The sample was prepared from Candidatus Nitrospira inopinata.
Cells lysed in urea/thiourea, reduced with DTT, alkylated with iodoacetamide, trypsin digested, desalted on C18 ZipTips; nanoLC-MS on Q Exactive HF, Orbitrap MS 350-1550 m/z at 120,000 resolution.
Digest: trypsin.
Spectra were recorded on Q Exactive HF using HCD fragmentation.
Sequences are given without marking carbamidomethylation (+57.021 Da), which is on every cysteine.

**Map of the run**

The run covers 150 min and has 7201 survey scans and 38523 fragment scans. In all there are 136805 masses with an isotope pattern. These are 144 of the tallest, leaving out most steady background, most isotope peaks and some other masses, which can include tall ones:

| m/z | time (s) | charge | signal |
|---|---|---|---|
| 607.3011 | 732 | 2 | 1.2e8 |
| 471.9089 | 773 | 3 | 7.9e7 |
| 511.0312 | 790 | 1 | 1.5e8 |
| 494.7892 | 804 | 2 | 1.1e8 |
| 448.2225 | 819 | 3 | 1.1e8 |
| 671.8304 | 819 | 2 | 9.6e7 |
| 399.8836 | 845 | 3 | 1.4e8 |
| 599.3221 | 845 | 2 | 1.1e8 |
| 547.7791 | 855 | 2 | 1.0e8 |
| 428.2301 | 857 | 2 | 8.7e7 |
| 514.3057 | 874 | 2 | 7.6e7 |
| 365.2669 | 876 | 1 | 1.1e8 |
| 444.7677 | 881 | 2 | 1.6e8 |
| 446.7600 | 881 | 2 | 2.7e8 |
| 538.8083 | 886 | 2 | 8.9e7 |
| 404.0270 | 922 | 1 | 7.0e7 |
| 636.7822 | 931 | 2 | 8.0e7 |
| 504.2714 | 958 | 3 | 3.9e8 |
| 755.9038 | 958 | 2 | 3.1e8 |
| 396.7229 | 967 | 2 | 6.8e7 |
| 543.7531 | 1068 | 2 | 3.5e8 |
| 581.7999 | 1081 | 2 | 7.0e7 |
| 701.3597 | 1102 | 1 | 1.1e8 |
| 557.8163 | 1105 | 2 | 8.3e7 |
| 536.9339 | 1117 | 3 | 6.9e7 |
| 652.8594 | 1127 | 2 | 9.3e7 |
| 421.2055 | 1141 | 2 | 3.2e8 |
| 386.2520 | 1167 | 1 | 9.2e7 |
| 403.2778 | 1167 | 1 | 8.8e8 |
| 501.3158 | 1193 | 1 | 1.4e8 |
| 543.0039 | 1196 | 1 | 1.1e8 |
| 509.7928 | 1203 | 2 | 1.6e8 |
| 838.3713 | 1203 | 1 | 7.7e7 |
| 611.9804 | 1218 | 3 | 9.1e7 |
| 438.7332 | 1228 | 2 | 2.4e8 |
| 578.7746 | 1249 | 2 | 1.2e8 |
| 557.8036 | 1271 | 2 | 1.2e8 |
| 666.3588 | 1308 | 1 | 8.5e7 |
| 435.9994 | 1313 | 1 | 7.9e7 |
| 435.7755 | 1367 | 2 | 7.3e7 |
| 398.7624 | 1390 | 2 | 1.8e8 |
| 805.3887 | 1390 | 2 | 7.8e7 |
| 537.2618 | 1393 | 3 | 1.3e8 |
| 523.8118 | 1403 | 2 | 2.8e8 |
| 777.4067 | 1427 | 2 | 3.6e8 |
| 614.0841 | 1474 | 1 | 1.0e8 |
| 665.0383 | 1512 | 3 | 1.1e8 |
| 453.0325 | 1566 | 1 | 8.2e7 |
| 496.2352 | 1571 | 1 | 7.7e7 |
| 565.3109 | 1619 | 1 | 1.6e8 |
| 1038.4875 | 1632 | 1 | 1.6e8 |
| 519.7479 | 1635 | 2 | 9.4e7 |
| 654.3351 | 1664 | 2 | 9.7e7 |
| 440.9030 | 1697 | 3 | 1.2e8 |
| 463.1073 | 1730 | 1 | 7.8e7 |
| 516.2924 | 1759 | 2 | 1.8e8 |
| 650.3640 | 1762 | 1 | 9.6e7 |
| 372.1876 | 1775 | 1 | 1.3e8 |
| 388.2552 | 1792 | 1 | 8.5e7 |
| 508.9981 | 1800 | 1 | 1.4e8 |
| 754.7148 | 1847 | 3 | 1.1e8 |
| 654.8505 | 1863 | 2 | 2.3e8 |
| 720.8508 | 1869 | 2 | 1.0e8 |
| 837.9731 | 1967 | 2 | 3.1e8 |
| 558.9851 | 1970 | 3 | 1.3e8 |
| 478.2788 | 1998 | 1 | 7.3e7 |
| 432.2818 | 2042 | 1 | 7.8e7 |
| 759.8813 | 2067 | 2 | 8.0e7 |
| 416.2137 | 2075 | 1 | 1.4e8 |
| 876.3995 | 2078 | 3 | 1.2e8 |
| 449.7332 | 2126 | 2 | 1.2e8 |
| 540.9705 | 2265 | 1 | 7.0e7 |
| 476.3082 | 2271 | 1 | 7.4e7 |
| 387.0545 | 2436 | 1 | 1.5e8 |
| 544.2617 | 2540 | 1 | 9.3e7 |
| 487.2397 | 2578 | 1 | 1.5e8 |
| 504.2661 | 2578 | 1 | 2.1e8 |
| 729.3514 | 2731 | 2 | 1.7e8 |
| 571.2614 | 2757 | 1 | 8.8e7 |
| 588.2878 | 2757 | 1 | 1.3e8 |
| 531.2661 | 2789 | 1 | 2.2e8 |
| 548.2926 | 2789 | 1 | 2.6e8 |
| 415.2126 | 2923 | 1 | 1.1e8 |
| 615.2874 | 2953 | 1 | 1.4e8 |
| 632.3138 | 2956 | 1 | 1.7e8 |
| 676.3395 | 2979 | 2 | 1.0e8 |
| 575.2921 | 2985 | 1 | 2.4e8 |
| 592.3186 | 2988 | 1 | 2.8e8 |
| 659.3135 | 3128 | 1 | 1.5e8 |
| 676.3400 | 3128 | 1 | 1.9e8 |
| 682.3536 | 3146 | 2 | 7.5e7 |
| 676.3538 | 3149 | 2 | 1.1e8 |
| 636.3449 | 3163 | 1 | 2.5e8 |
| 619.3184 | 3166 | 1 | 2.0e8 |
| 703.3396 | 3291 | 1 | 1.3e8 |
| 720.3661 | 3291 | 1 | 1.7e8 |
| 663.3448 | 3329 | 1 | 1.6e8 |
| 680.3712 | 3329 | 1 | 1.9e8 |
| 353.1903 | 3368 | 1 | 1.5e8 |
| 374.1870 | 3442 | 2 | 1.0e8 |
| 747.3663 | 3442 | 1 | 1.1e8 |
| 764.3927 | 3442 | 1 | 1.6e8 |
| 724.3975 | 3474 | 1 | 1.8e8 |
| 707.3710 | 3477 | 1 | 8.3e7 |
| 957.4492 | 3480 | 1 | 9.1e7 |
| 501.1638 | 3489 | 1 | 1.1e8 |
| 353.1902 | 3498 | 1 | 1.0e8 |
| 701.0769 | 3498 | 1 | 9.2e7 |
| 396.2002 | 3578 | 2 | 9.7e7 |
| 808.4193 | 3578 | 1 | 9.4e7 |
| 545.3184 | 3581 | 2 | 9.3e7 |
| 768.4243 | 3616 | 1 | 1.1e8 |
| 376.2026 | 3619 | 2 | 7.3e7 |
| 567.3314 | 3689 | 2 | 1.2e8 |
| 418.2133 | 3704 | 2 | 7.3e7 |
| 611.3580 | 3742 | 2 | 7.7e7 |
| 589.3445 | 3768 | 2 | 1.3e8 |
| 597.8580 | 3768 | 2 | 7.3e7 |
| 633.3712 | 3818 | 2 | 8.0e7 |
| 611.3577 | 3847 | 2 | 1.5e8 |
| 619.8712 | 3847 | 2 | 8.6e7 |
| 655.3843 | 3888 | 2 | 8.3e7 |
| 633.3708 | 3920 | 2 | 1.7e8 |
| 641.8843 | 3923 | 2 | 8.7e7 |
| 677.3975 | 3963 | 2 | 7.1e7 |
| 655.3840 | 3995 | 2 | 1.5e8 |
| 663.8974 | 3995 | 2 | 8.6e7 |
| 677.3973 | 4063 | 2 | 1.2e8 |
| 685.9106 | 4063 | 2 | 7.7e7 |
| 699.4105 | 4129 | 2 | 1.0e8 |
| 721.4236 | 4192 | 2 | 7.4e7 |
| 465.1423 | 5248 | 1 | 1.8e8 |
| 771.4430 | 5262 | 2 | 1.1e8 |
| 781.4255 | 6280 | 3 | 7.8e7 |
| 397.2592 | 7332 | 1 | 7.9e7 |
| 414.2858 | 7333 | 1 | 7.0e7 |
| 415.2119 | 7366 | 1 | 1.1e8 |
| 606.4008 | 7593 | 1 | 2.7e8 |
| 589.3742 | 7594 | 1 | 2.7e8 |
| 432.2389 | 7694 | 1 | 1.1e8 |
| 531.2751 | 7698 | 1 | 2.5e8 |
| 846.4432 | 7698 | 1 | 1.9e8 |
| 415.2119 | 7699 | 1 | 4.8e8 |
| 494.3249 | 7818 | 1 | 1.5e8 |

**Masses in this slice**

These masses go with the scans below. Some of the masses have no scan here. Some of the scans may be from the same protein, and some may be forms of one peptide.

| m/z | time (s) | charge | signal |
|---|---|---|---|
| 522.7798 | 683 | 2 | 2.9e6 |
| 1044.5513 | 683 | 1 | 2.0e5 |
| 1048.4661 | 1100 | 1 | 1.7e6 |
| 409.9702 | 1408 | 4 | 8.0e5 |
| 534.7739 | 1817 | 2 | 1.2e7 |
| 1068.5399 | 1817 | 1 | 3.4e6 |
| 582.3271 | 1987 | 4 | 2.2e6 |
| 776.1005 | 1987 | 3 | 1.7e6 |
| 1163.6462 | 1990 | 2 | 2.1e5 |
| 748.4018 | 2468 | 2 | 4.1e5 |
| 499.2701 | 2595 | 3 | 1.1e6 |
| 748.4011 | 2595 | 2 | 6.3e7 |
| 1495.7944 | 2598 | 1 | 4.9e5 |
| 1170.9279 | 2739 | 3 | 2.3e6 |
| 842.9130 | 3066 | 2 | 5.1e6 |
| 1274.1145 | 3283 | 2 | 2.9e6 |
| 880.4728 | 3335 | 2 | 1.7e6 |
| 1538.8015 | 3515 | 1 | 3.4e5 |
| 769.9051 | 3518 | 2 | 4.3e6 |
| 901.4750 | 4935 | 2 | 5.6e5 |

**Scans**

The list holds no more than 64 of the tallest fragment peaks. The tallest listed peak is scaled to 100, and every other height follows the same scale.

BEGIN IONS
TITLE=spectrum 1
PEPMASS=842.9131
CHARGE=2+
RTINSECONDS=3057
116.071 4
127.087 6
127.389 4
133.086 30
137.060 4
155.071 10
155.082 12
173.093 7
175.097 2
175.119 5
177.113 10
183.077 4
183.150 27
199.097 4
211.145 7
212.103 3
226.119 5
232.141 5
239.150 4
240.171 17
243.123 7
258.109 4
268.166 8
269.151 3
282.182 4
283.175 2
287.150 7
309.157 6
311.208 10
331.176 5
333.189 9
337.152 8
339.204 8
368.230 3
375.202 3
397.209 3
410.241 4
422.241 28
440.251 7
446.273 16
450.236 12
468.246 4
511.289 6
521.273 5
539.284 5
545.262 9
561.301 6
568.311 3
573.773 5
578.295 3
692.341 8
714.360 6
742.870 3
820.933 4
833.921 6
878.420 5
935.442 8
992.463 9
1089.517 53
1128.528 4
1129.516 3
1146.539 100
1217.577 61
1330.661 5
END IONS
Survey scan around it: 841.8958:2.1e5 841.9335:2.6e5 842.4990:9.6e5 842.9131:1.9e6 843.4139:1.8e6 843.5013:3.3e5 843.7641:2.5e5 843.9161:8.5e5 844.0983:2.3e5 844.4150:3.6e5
What it could be:
  EAGPIAGPGGWMDITGR	secure
Source protein: Ammonia monooxygenase, subunit B (amoB, A0A0S4KWM9, Candidatus Nitrospira)
Matched peaks: 1146.539 is y11, 1217.577 is y12, 1089.517 is y10, 183.150 is PI-CO internal, 446.273 is y4, 155.082 is GP internal, 450.236 is b5-H2O, 545.262 is y10++, 992.463 is y9, 333.189 is y3, 337.152 is b4-H2O, 339.204 is AGPI internal, 692.341 is y6, 935.442 is y8, 268.166 is GPI internal, 173.093 is a2, 440.251 is a5, 211.145 is PI internal, 127.087 is GP-CO internal, 561.301 is y5, 714.360 is y14++, 511.289 is a6, 1330.661 is y13, 226.119 is AGP internal, 175.119 is y1, 232.141 is y2, 573.773 is y11++, 878.420 is y7, 521.273 is b6-H2O, 539.284 is b6, 282.182 is PIA internal, 468.246 is b5, 1128.528 is y11-H2O, 183.077 is b2-H2O, 258.109 is b3, 1129.516 is y11-NH3, 212.103 is GPG internal, 578.295 is b7-H2O, 742.870 is y15++

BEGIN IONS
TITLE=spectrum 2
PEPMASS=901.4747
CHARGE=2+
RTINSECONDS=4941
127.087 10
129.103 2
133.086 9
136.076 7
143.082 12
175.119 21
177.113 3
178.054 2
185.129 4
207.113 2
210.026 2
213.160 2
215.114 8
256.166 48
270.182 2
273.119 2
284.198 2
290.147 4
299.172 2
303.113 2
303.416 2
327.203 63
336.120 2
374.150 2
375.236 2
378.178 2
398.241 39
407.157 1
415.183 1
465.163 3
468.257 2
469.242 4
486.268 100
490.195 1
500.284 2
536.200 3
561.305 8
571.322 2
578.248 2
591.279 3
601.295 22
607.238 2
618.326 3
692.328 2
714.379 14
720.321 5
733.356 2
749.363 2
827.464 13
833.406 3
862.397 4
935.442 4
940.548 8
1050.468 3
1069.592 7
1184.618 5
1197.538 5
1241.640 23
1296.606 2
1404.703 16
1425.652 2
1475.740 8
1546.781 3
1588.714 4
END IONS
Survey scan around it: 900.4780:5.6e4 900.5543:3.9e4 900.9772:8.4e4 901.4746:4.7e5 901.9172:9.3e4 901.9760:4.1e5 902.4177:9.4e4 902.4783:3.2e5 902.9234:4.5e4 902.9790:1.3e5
What it could be:
  (carb)-VLAAYGDELLLDPVDR	probable
Source protein: Ammonia monooxygenase, subunit B (amoB, A0A0S4KWM9, Candidatus Nitrospira)
Matched peaks: 486.268 is y4, 327.203 is b3, 256.166 is b2, 398.241 is b4, 1241.640 is y11, 601.295 is y5, 175.119 is y1, 1404.703 is y12, 714.379 is y6, 827.464 is y7, 143.082 is b1, 1475.740 is y13, 940.548 is y8, 561.305 is b5, 136.076 is immonium Y, 1069.592 is y9, 1184.618 is y10, 185.129 is LA internal, 290.147 is y2, 469.242 is y4-NH3, 862.397 is b8, 618.326 is b6, 465.163 is YGDE internal, 1546.781 is y14, 336.120 is YGD internal, 733.356 is b7, 468.257 is y4-H2O, 273.119 is y2-NH3, 415.183 is GDEL internal, 407.157 is AYGD internal

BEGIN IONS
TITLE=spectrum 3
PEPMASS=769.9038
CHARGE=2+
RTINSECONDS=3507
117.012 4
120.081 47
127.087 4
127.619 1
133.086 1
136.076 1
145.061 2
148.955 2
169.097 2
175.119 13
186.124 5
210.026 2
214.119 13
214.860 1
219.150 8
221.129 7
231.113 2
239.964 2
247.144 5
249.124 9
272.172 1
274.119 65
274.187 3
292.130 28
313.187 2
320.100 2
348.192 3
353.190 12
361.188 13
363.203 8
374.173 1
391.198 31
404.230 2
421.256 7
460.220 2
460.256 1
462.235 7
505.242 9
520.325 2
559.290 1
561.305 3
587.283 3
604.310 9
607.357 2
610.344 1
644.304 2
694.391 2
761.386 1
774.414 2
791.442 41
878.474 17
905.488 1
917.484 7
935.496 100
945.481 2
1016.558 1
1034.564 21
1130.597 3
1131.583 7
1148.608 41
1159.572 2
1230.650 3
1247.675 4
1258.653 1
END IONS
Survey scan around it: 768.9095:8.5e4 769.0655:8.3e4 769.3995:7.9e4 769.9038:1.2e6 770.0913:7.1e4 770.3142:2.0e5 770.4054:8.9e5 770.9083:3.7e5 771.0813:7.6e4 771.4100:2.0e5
What it could be:
  (carb)-TFVNVGSPSSVFVR	probable
Source protein: Ammonia monooxygenase, subunit B (amoB, A0A0S4KWM9, Candidatus Nitrospira)
Matched peaks: 935.496 is y9, 274.119 is b2-H2O, 120.081 is immonium F, 1148.608 is y11, 791.442 is y7, 391.198 is b3, 292.130 is b2, 1034.564 is y10, 878.474 is y8, 175.119 is y1, 214.119 is VN internal, 361.188 is FVN internal, 604.310 is b5, 505.242 is b4, 363.203 is a3, 219.150 is FV-CO internal, 421.256 is y3, 917.484 is y9-H2O, 1131.583 is y11-NH3, 247.144 is FV internal, 186.124 is VN-CO internal, 1247.675 is y12, 587.283 is b5-NH3, 1130.597 is y11-H2O, 274.187 is y2, 1230.650 is y12-NH3, 607.357 is y5, 313.187 is VNV internal, 145.061 is b1, 694.391 is y6, 774.414 is y7-NH3, 404.230 is y3-NH3, 520.325 is y4, 644.304 is b6-NH3, 460.256 is FVNV internal, 761.386 is precursor-NH3++, 1016.558 is y10-H2O

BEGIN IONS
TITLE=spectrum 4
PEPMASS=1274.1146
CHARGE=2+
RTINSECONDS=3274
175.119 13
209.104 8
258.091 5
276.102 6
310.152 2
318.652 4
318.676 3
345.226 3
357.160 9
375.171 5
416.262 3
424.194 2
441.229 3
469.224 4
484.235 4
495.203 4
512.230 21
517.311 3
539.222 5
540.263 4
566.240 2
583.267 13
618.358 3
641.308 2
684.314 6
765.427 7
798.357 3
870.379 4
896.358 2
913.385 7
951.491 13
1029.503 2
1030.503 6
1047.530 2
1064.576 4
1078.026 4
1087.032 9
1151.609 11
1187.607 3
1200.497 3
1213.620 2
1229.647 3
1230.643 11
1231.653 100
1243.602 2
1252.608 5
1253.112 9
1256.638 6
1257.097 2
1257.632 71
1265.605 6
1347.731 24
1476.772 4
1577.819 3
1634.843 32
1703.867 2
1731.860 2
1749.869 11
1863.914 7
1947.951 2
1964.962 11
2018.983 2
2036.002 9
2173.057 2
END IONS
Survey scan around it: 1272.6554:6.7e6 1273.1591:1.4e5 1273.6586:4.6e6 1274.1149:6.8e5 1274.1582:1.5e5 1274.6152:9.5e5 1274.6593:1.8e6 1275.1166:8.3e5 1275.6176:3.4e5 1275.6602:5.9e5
What it could be:
  (fo)-M(ox)TVHATNNGTEPVSIGEFTTAGIR	favoured
  M(ox)T(fo)VHATNNGTEPVSIGEFTTAGIR	outside chance
Source protein: Ammonia monooxygenase, subunit B (amoB, A0A0S4KWM9, Candidatus Nitrospira)
Matched peaks, taking the likeliest candidate: 1634.843 is y16, 1347.731 is y13, 951.491 is y9, 175.119 is y1, 1151.609 is y11, 913.385 is b8, 765.427 is y7, 1265.605 is precursor-NH3++, 1476.772 is y14, 495.203 is b4-H2O, 1078.026 is y21-NH3++, 1064.576 is y10, 618.358 is y6, 1577.819 is y15, 345.226 is y3, 1200.497 is b11, 416.262 is y4, 517.311 is y5, 1731.860 is y17-NH3, 566.240 is b5-H2O, 424.194 is HATN internal, 310.152 is HAT internal, 896.358 is b8-NH3

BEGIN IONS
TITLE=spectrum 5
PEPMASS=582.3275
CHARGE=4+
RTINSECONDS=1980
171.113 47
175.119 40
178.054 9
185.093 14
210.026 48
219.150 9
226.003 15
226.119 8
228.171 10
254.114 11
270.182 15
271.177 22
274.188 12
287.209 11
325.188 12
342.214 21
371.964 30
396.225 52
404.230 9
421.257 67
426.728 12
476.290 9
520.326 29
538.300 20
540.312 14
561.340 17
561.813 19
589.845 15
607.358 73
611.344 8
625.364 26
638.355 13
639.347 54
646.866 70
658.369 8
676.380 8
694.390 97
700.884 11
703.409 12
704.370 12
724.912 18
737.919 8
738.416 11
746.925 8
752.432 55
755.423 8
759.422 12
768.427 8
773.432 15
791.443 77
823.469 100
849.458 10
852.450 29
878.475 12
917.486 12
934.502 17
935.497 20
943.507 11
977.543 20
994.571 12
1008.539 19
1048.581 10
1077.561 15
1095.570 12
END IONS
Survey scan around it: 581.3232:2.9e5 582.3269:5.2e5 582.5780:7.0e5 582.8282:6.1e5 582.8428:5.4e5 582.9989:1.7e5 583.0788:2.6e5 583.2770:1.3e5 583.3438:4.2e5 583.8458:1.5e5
Relative to scan 3, this peptide measures about 787.49 Da heavier. Recurring here: scan 3's y2, y3, y4, y5, y6, y7, y8 and y9.
What it could be:
  AVVK(carb)PHRTFVNVGSPSSVFVR	probable
Source protein: Ammonia monooxygenase, subunit B (amoB, A0A0S4KWM9, Candidatus Nitrospira)
Matched peaks: 694.390 is y6, 791.443 is y7, 607.358 is y5, 646.866 is b11++, 421.257 is y3, 396.225 is y7++, 171.113 is b2, 175.119 is y1, 520.326 is y4, 271.177 is VK(carb) internal, 935.497 is y9, 724.912 is b13++, 934.502 is y17-H2O++, 589.845 is b10++, 773.432 is y7-H2O, 270.182 is b3, 185.093 is SP internal, 540.312 is b9++, 638.355 is b11-NH3++, 274.188 is y2, 878.475 is y8, 917.486 is y9-H2O, 759.422 is b14-H2O++, 943.507 is y17++, 404.230 is y3-NH3, 768.427 is b14++, 676.380 is y6-H2O, 658.369 is b6-NH3

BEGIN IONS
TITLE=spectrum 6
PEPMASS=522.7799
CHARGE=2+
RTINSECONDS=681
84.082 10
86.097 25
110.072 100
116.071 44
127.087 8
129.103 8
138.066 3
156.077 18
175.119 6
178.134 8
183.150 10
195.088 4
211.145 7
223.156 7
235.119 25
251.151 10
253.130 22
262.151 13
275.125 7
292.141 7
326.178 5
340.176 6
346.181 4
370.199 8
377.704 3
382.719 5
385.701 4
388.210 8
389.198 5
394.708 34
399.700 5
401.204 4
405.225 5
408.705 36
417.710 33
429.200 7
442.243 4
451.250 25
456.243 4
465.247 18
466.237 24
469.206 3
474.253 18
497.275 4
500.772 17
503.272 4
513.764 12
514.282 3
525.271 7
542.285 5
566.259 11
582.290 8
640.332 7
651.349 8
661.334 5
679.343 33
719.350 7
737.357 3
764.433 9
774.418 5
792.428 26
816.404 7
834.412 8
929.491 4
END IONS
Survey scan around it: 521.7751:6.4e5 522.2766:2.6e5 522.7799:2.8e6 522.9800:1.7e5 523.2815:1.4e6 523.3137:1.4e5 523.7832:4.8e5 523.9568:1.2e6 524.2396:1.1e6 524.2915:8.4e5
What it could be:
  LPGHHHIHP	secure
Source protein: Ammonia monooxygenase, subunit B (amoB, A0A0S4KWM9, Candidatus Nitrospira)
Matched peaks: 110.072 is immonium H, 116.071 is y1, 679.343 is b6, 417.710 is y7++, 792.428 is b7, 86.097 is immonium L/I, 235.119 is y2-H2O, 466.237 is y8++, 253.130 is y2, 465.247 is b8++, 566.259 is PGHHH internal, 251.151 is HI internal, 183.150 is a2, 764.433 is a7, 651.349 is a6, 388.210 is HHI internal, 834.412 is y7, 429.200 is PGHH internal, 292.141 is PGH internal, 525.271 is HHHI internal, 211.145 is b2, 275.125 is HH internal, 223.156 is HI-CO internal, 640.332 is y5, 340.176 is b6++, 661.334 is b6-H2O, 542.285 is b5, 405.225 is b4, 389.198 is y6++, 774.418 is b7-H2O, 503.272 is y4, 195.088 is GH internal, 456.243 is b8-H2O++, 929.491 is b8, 469.206 is GHHH internal

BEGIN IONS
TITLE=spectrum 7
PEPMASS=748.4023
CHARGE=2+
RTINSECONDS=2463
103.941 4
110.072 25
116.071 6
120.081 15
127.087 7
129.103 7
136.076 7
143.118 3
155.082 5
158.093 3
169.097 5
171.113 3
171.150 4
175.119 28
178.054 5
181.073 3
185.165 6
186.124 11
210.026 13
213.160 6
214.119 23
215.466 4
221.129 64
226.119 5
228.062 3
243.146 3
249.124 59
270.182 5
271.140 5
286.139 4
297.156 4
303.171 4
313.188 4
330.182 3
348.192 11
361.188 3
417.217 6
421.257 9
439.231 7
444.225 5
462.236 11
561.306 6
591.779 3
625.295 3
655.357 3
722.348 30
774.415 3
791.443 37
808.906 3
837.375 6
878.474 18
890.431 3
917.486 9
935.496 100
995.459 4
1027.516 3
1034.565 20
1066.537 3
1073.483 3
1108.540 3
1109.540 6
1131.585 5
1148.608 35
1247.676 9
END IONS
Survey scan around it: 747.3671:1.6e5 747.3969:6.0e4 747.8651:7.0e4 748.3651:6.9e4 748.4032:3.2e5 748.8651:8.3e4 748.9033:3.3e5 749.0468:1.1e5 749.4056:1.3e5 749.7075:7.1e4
Against scan 3, the neutral mass is about 43.00 Da lighter. Shared peaks include scan 3's y1, y3, y7, y8, y9, y10, y11 and y12. Shifted by that mass: that scan's b2 to 249.124, b3 to 348.192, b4 to 462.236, b5 to 561.306.
What it could be:
  TFVNVGSPSSVFVR	secure
Source protein: Ammonia monooxygenase, subunit B (amoB, A0A0S4KWM9, Candidatus Nitrospira)
Matched peaks: 935.496 is y9, 221.129 is a2, 249.124 is b2, 791.443 is y7, 1148.608 is y11, 175.119 is y1, 214.119 is VN internal, 1034.565 is y10, 878.474 is y8, 120.081 is immonium F, 348.192 is b3, 186.124 is VN-CO internal, 462.236 is b4, 1247.676 is y12, 421.257 is y3, 917.486 is y9-H2O, 561.306 is b5, 271.140 is NVG internal, 444.225 is b4-H2O, 1131.585 is y11-NH3, 313.188 is VNV internal, 361.188 is FVN internal, 330.182 is b3-H2O, 774.415 is y7-NH3, 158.093 is y1-NH3

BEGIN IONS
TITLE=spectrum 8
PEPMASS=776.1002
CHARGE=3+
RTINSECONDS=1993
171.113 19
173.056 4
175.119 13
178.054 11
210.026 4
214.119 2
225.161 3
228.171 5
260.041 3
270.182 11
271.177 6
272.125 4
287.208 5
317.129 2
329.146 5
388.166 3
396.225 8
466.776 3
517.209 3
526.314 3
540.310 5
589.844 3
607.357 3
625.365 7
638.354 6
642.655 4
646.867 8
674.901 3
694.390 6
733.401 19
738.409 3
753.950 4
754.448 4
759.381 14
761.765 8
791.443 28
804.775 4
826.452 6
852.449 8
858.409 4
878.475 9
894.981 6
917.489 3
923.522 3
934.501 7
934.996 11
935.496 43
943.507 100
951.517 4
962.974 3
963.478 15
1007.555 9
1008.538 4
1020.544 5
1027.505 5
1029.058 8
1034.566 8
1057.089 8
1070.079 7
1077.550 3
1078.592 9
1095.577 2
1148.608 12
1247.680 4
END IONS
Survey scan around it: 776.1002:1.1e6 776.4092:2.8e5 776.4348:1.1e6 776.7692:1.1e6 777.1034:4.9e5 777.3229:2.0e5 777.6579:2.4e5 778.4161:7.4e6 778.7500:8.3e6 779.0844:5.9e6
The same neutral mass as scan 5, in a different charge state and at about the same time. Recurring here: scan 5's y1, y5, y6, y7, y7++, y8, y9 and y17++.
What it could be:
  AVVK(carb)PHRTFVNVGSPSSVFVR	probable
Source protein: Ammonia monooxygenase, subunit B (amoB, A0A0S4KWM9, Candidatus Nitrospira)
Matched peaks: 943.507 is y17++, 935.496 is y9, 791.443 is y7, 171.113 is b2, 175.119 is y1, 1148.608 is y11, 934.996 is y17-NH3++, 270.182 is b3, 1078.592 is y19++, 878.475 is y8, 396.225 is y7++, 1029.058 is y18++, 646.867 is b11++, 1034.566 is y10, 934.501 is y17-H2O++, 1070.079 is y19-NH3++, 894.981 is y16++, 638.354 is b11-NH3++, 694.390 is y6, 271.177 is VK(carb) internal, 826.452 is y15++, 329.146 is GSPS internal, 540.310 is b9++, 1020.544 is y18-NH3++, 1247.680 is y12, 272.125 is SPS internal, 607.357 is y5, 738.409 is PHRTFV internal, 589.844 is b10++, 917.489 is y9-H2O, 466.776 is b8++, 214.119 is VN internal

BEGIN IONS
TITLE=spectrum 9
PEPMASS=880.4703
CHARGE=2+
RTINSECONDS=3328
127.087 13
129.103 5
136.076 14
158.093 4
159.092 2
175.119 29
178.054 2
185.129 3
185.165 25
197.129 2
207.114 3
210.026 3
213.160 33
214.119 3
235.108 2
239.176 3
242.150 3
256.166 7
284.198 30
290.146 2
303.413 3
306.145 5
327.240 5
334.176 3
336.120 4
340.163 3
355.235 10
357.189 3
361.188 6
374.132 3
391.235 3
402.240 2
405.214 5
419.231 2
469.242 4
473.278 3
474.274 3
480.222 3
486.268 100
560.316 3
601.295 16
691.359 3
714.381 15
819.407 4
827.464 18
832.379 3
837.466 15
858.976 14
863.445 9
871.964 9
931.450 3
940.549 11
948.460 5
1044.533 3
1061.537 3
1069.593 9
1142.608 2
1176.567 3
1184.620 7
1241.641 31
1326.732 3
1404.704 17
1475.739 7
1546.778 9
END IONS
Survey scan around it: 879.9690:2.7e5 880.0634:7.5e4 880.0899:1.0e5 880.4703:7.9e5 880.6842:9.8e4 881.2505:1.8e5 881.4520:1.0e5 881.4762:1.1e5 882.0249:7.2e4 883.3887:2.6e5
What it could be:
  VLAAYGDELLLDPVDR with an M+1 precursor	secure
Source protein: Ammonia monooxygenase, subunit B (amoB, A0A0S4KWM9, Candidatus Nitrospira)
Matched peaks: 486.268 is y4, 213.160 is b2, 1241.641 is y11, 284.198 is b3, 175.119 is y1, 185.165 is a2, 827.464 is y7, 1404.704 is y12, 601.295 is y5, 714.381 is y6, 136.076 is immonium Y, 940.549 is y8, 355.235 is b4, 1069.593 is y9, 1546.778 is y14, 1475.739 is y13, 1184.620 is y10, 256.166 is LAA internal, 327.240 is a4, 306.145 is AAY internal, 336.120 is YGD internal, 158.093 is y1-NH3, 469.242 is y4-NH3, 185.129 is LA internal, 207.114 is AY-CO internal, 197.129 is PV internal, 419.231 is LAAY internal, 290.146 is y2, 235.108 is AY internal

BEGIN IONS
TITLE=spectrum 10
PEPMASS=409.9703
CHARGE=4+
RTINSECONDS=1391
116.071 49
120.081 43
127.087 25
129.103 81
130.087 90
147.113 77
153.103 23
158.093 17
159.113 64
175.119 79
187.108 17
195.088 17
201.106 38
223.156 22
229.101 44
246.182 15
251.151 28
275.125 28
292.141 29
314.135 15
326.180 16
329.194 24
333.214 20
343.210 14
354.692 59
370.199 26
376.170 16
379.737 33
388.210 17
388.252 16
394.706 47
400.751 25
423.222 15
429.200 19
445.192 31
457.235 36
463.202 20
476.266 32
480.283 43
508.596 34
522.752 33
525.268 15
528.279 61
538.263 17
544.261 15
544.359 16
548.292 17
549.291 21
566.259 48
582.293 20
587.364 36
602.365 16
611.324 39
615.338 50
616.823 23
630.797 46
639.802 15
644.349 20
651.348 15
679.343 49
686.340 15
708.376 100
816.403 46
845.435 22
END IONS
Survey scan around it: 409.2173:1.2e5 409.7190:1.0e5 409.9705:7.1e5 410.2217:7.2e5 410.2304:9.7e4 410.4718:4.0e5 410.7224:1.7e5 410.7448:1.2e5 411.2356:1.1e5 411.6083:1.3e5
Compared with scan 6, this peptide measures about 592.31 Da heavier. Recurring here: that scan's b6. Moved by the same mass: scan 6's y1 to 708.376 (y6 here), y2 to 845.435 (y7 here).
What it could be:
  LPGHHHIHPMFSVK	secure
Source protein: Ammonia monooxygenase, subunit B (amoB, A0A0S4KWM9, Candidatus Nitrospira)
Matched peaks: 708.376 is y6, 130.087 is y1-NH3, 129.103 is y1-H2O, 147.113 is y1, 354.692 is y6++, 679.343 is b6, 566.259 is PGHHH internal, 480.283 is y4, 120.081 is immonium F, 611.324 is y5, 457.235 is y11+++, 508.596 is y13+++, 292.141 is PGH internal, 616.823 is y10++, 845.435 is y7, 463.202 is PMFS internal, 333.214 is y3, 429.200 is PGHH internal, 548.292 is y9++, 388.210 is HHI internal, 376.170 is PMF internal, 423.222 is y7++, 246.182 is y2, 651.348 is a6, 525.268 is HHHI internal

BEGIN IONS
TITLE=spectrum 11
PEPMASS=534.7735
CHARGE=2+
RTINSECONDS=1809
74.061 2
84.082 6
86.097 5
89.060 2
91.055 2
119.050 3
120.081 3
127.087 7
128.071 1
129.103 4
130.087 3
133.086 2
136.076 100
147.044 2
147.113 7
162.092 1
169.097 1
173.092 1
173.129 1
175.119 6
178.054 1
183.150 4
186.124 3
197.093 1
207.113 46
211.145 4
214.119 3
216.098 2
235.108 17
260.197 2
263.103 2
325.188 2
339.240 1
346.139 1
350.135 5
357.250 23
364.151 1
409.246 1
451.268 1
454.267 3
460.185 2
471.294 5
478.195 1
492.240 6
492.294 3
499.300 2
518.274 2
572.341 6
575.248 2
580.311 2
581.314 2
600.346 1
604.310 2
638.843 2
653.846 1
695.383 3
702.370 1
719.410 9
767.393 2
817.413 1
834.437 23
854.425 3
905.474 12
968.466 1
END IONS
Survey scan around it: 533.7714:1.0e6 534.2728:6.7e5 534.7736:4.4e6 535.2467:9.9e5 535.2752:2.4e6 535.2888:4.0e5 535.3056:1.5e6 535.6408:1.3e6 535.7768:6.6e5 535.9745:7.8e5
What it could be:
  YADFTNPIK	secure
Source protein: Ammonia monooxygenase, subunit B (amoB, A0A0S4KWM9, Candidatus Nitrospira)
Matched peaks: 136.076 is immonium Y, 207.113 is a2, 357.250 is y3, 834.437 is y7, 235.108 is b2, 905.474 is y8, 719.410 is y6, 147.113 is y1, 572.341 is y5, 84.082 is immonium K-NH3, 471.294 is y4, 86.097 is immonium L/I, 350.135 is b3, 183.150 is PI-CO internal, 211.145 is PI internal, 129.103 is y1-H2O, 120.081 is immonium F, 454.267 is y4-NH3, 130.087 is y1-NH3, 74.061 is immonium T, 263.103 is DF internal, 216.098 is TN internal, 325.188 is NPI internal, 260.197 is y2, 478.195 is DFTN internal, 364.151 is DFT internal, 346.139 is DFT-H2O internal, 339.240 is y3-H2O, 817.413 is y7-NH3

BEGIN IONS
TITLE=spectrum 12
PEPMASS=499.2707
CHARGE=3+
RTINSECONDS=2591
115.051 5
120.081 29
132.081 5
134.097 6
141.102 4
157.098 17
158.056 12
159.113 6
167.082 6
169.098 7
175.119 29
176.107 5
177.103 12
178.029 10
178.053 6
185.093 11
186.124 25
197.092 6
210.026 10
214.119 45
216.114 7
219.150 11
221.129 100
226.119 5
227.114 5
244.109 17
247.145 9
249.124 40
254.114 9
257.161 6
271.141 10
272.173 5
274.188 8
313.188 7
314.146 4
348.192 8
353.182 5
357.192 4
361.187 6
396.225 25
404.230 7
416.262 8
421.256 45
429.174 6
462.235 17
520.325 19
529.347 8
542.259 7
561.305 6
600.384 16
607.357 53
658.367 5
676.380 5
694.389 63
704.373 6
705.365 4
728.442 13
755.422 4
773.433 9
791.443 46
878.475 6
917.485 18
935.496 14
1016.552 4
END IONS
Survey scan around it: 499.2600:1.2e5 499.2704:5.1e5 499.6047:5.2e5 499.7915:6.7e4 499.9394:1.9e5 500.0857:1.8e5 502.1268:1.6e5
The same neutral mass as scan 7, in a different charge state, but 2 min later. The peaks in common include scan 7's b3, b4, b5, y1, y3, y7, y8 and y9.
What it could be:
  TFVNVGSPSSVFVR	secure
Source protein: Ammonia monooxygenase, subunit B (amoB, A0A0S4KWM9, Candidatus Nitrospira)
Matched peaks: 221.129 is a2, 694.389 is y6, 607.357 is y5, 791.443 is y7, 421.256 is y3, 214.119 is VN internal, 249.124 is b2, 120.081 is immonium F, 175.119 is y1, 396.225 is y7++, 186.124 is VN-CO internal, 520.325 is y4, 917.485 is y9-H2O, 157.098 is VG internal, 462.235 is b4, 935.496 is y9, 185.093 is SP internal, 219.150 is FV-CO internal, 271.141 is NVG internal, 773.433 is y7-H2O, 247.145 is FV internal, 274.188 is y2, 348.192 is b3, 404.230 is y3-NH3, 313.188 is VNV internal, 167.082 is SP-H2O internal, 257.161 is y2-NH3, 878.475 is y8, 561.305 is b5, 361.187 is FVN internal, 676.380 is y6-H2O, 1016.552 is y10-H2O

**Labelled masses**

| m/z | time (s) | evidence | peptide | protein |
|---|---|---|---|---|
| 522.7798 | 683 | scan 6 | LPGHHHIHP | amoB |
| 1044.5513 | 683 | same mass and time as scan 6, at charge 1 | LPGHHHIHP | amoB |
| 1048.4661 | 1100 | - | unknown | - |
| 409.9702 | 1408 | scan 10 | LPGHHHIHPMFSVK | amoB |
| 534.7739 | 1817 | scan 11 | YADFTNPIK | amoB |
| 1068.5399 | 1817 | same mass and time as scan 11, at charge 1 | YADFTNPIK | amoB |
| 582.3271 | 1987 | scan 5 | AVVK(carb)PHRTFVNVGSPSSVFVR | amoB |
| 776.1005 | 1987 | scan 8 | AVVK(carb)PHRTFVNVGSPSSVFVR | amoB |
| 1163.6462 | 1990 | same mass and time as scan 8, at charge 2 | AVVK(carb)PHRTFVNVGSPSSVFVR | amoB |
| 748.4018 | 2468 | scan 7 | TFVNVGSPSSVFVR | amoB |
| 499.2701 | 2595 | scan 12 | TFVNVGSPSSVFVR | amoB |
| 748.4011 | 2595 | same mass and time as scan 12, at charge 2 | TFVNVGSPSSVFVR | amoB |
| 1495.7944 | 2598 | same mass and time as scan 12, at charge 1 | TFVNVGSPSSVFVR | amoB |
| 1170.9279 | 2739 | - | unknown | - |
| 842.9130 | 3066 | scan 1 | EAGPIAGPGGWMDITGR | amoB |
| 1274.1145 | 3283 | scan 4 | (fo)-M(ox)TVHATNNGTEPVSIGEFTTAGIR (site uncertain) | amoB |
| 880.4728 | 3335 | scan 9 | VLAAYGDELLLDPVDR with an M+1 precursor | amoB |
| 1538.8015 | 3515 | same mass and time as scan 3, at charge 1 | (carb)-TFVNVGSPSSVFVR | amoB |
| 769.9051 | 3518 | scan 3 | (carb)-TFVNVGSPSSVFVR | amoB |
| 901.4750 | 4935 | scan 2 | (carb)-VLAAYGDELLLDPVDR | amoB |

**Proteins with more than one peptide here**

- Scans 1, 2, 3, 4, 5, 6, 7, 8, 9, 10, 11 and 12: 8 peptides of Ammonia monooxygenase, subunit B (amoB, A0A0S4KWM9, Candidatus Nitrospira). These scans cover residues 81-101, 133-172, 219-234 and 300-323 of its 419 residues.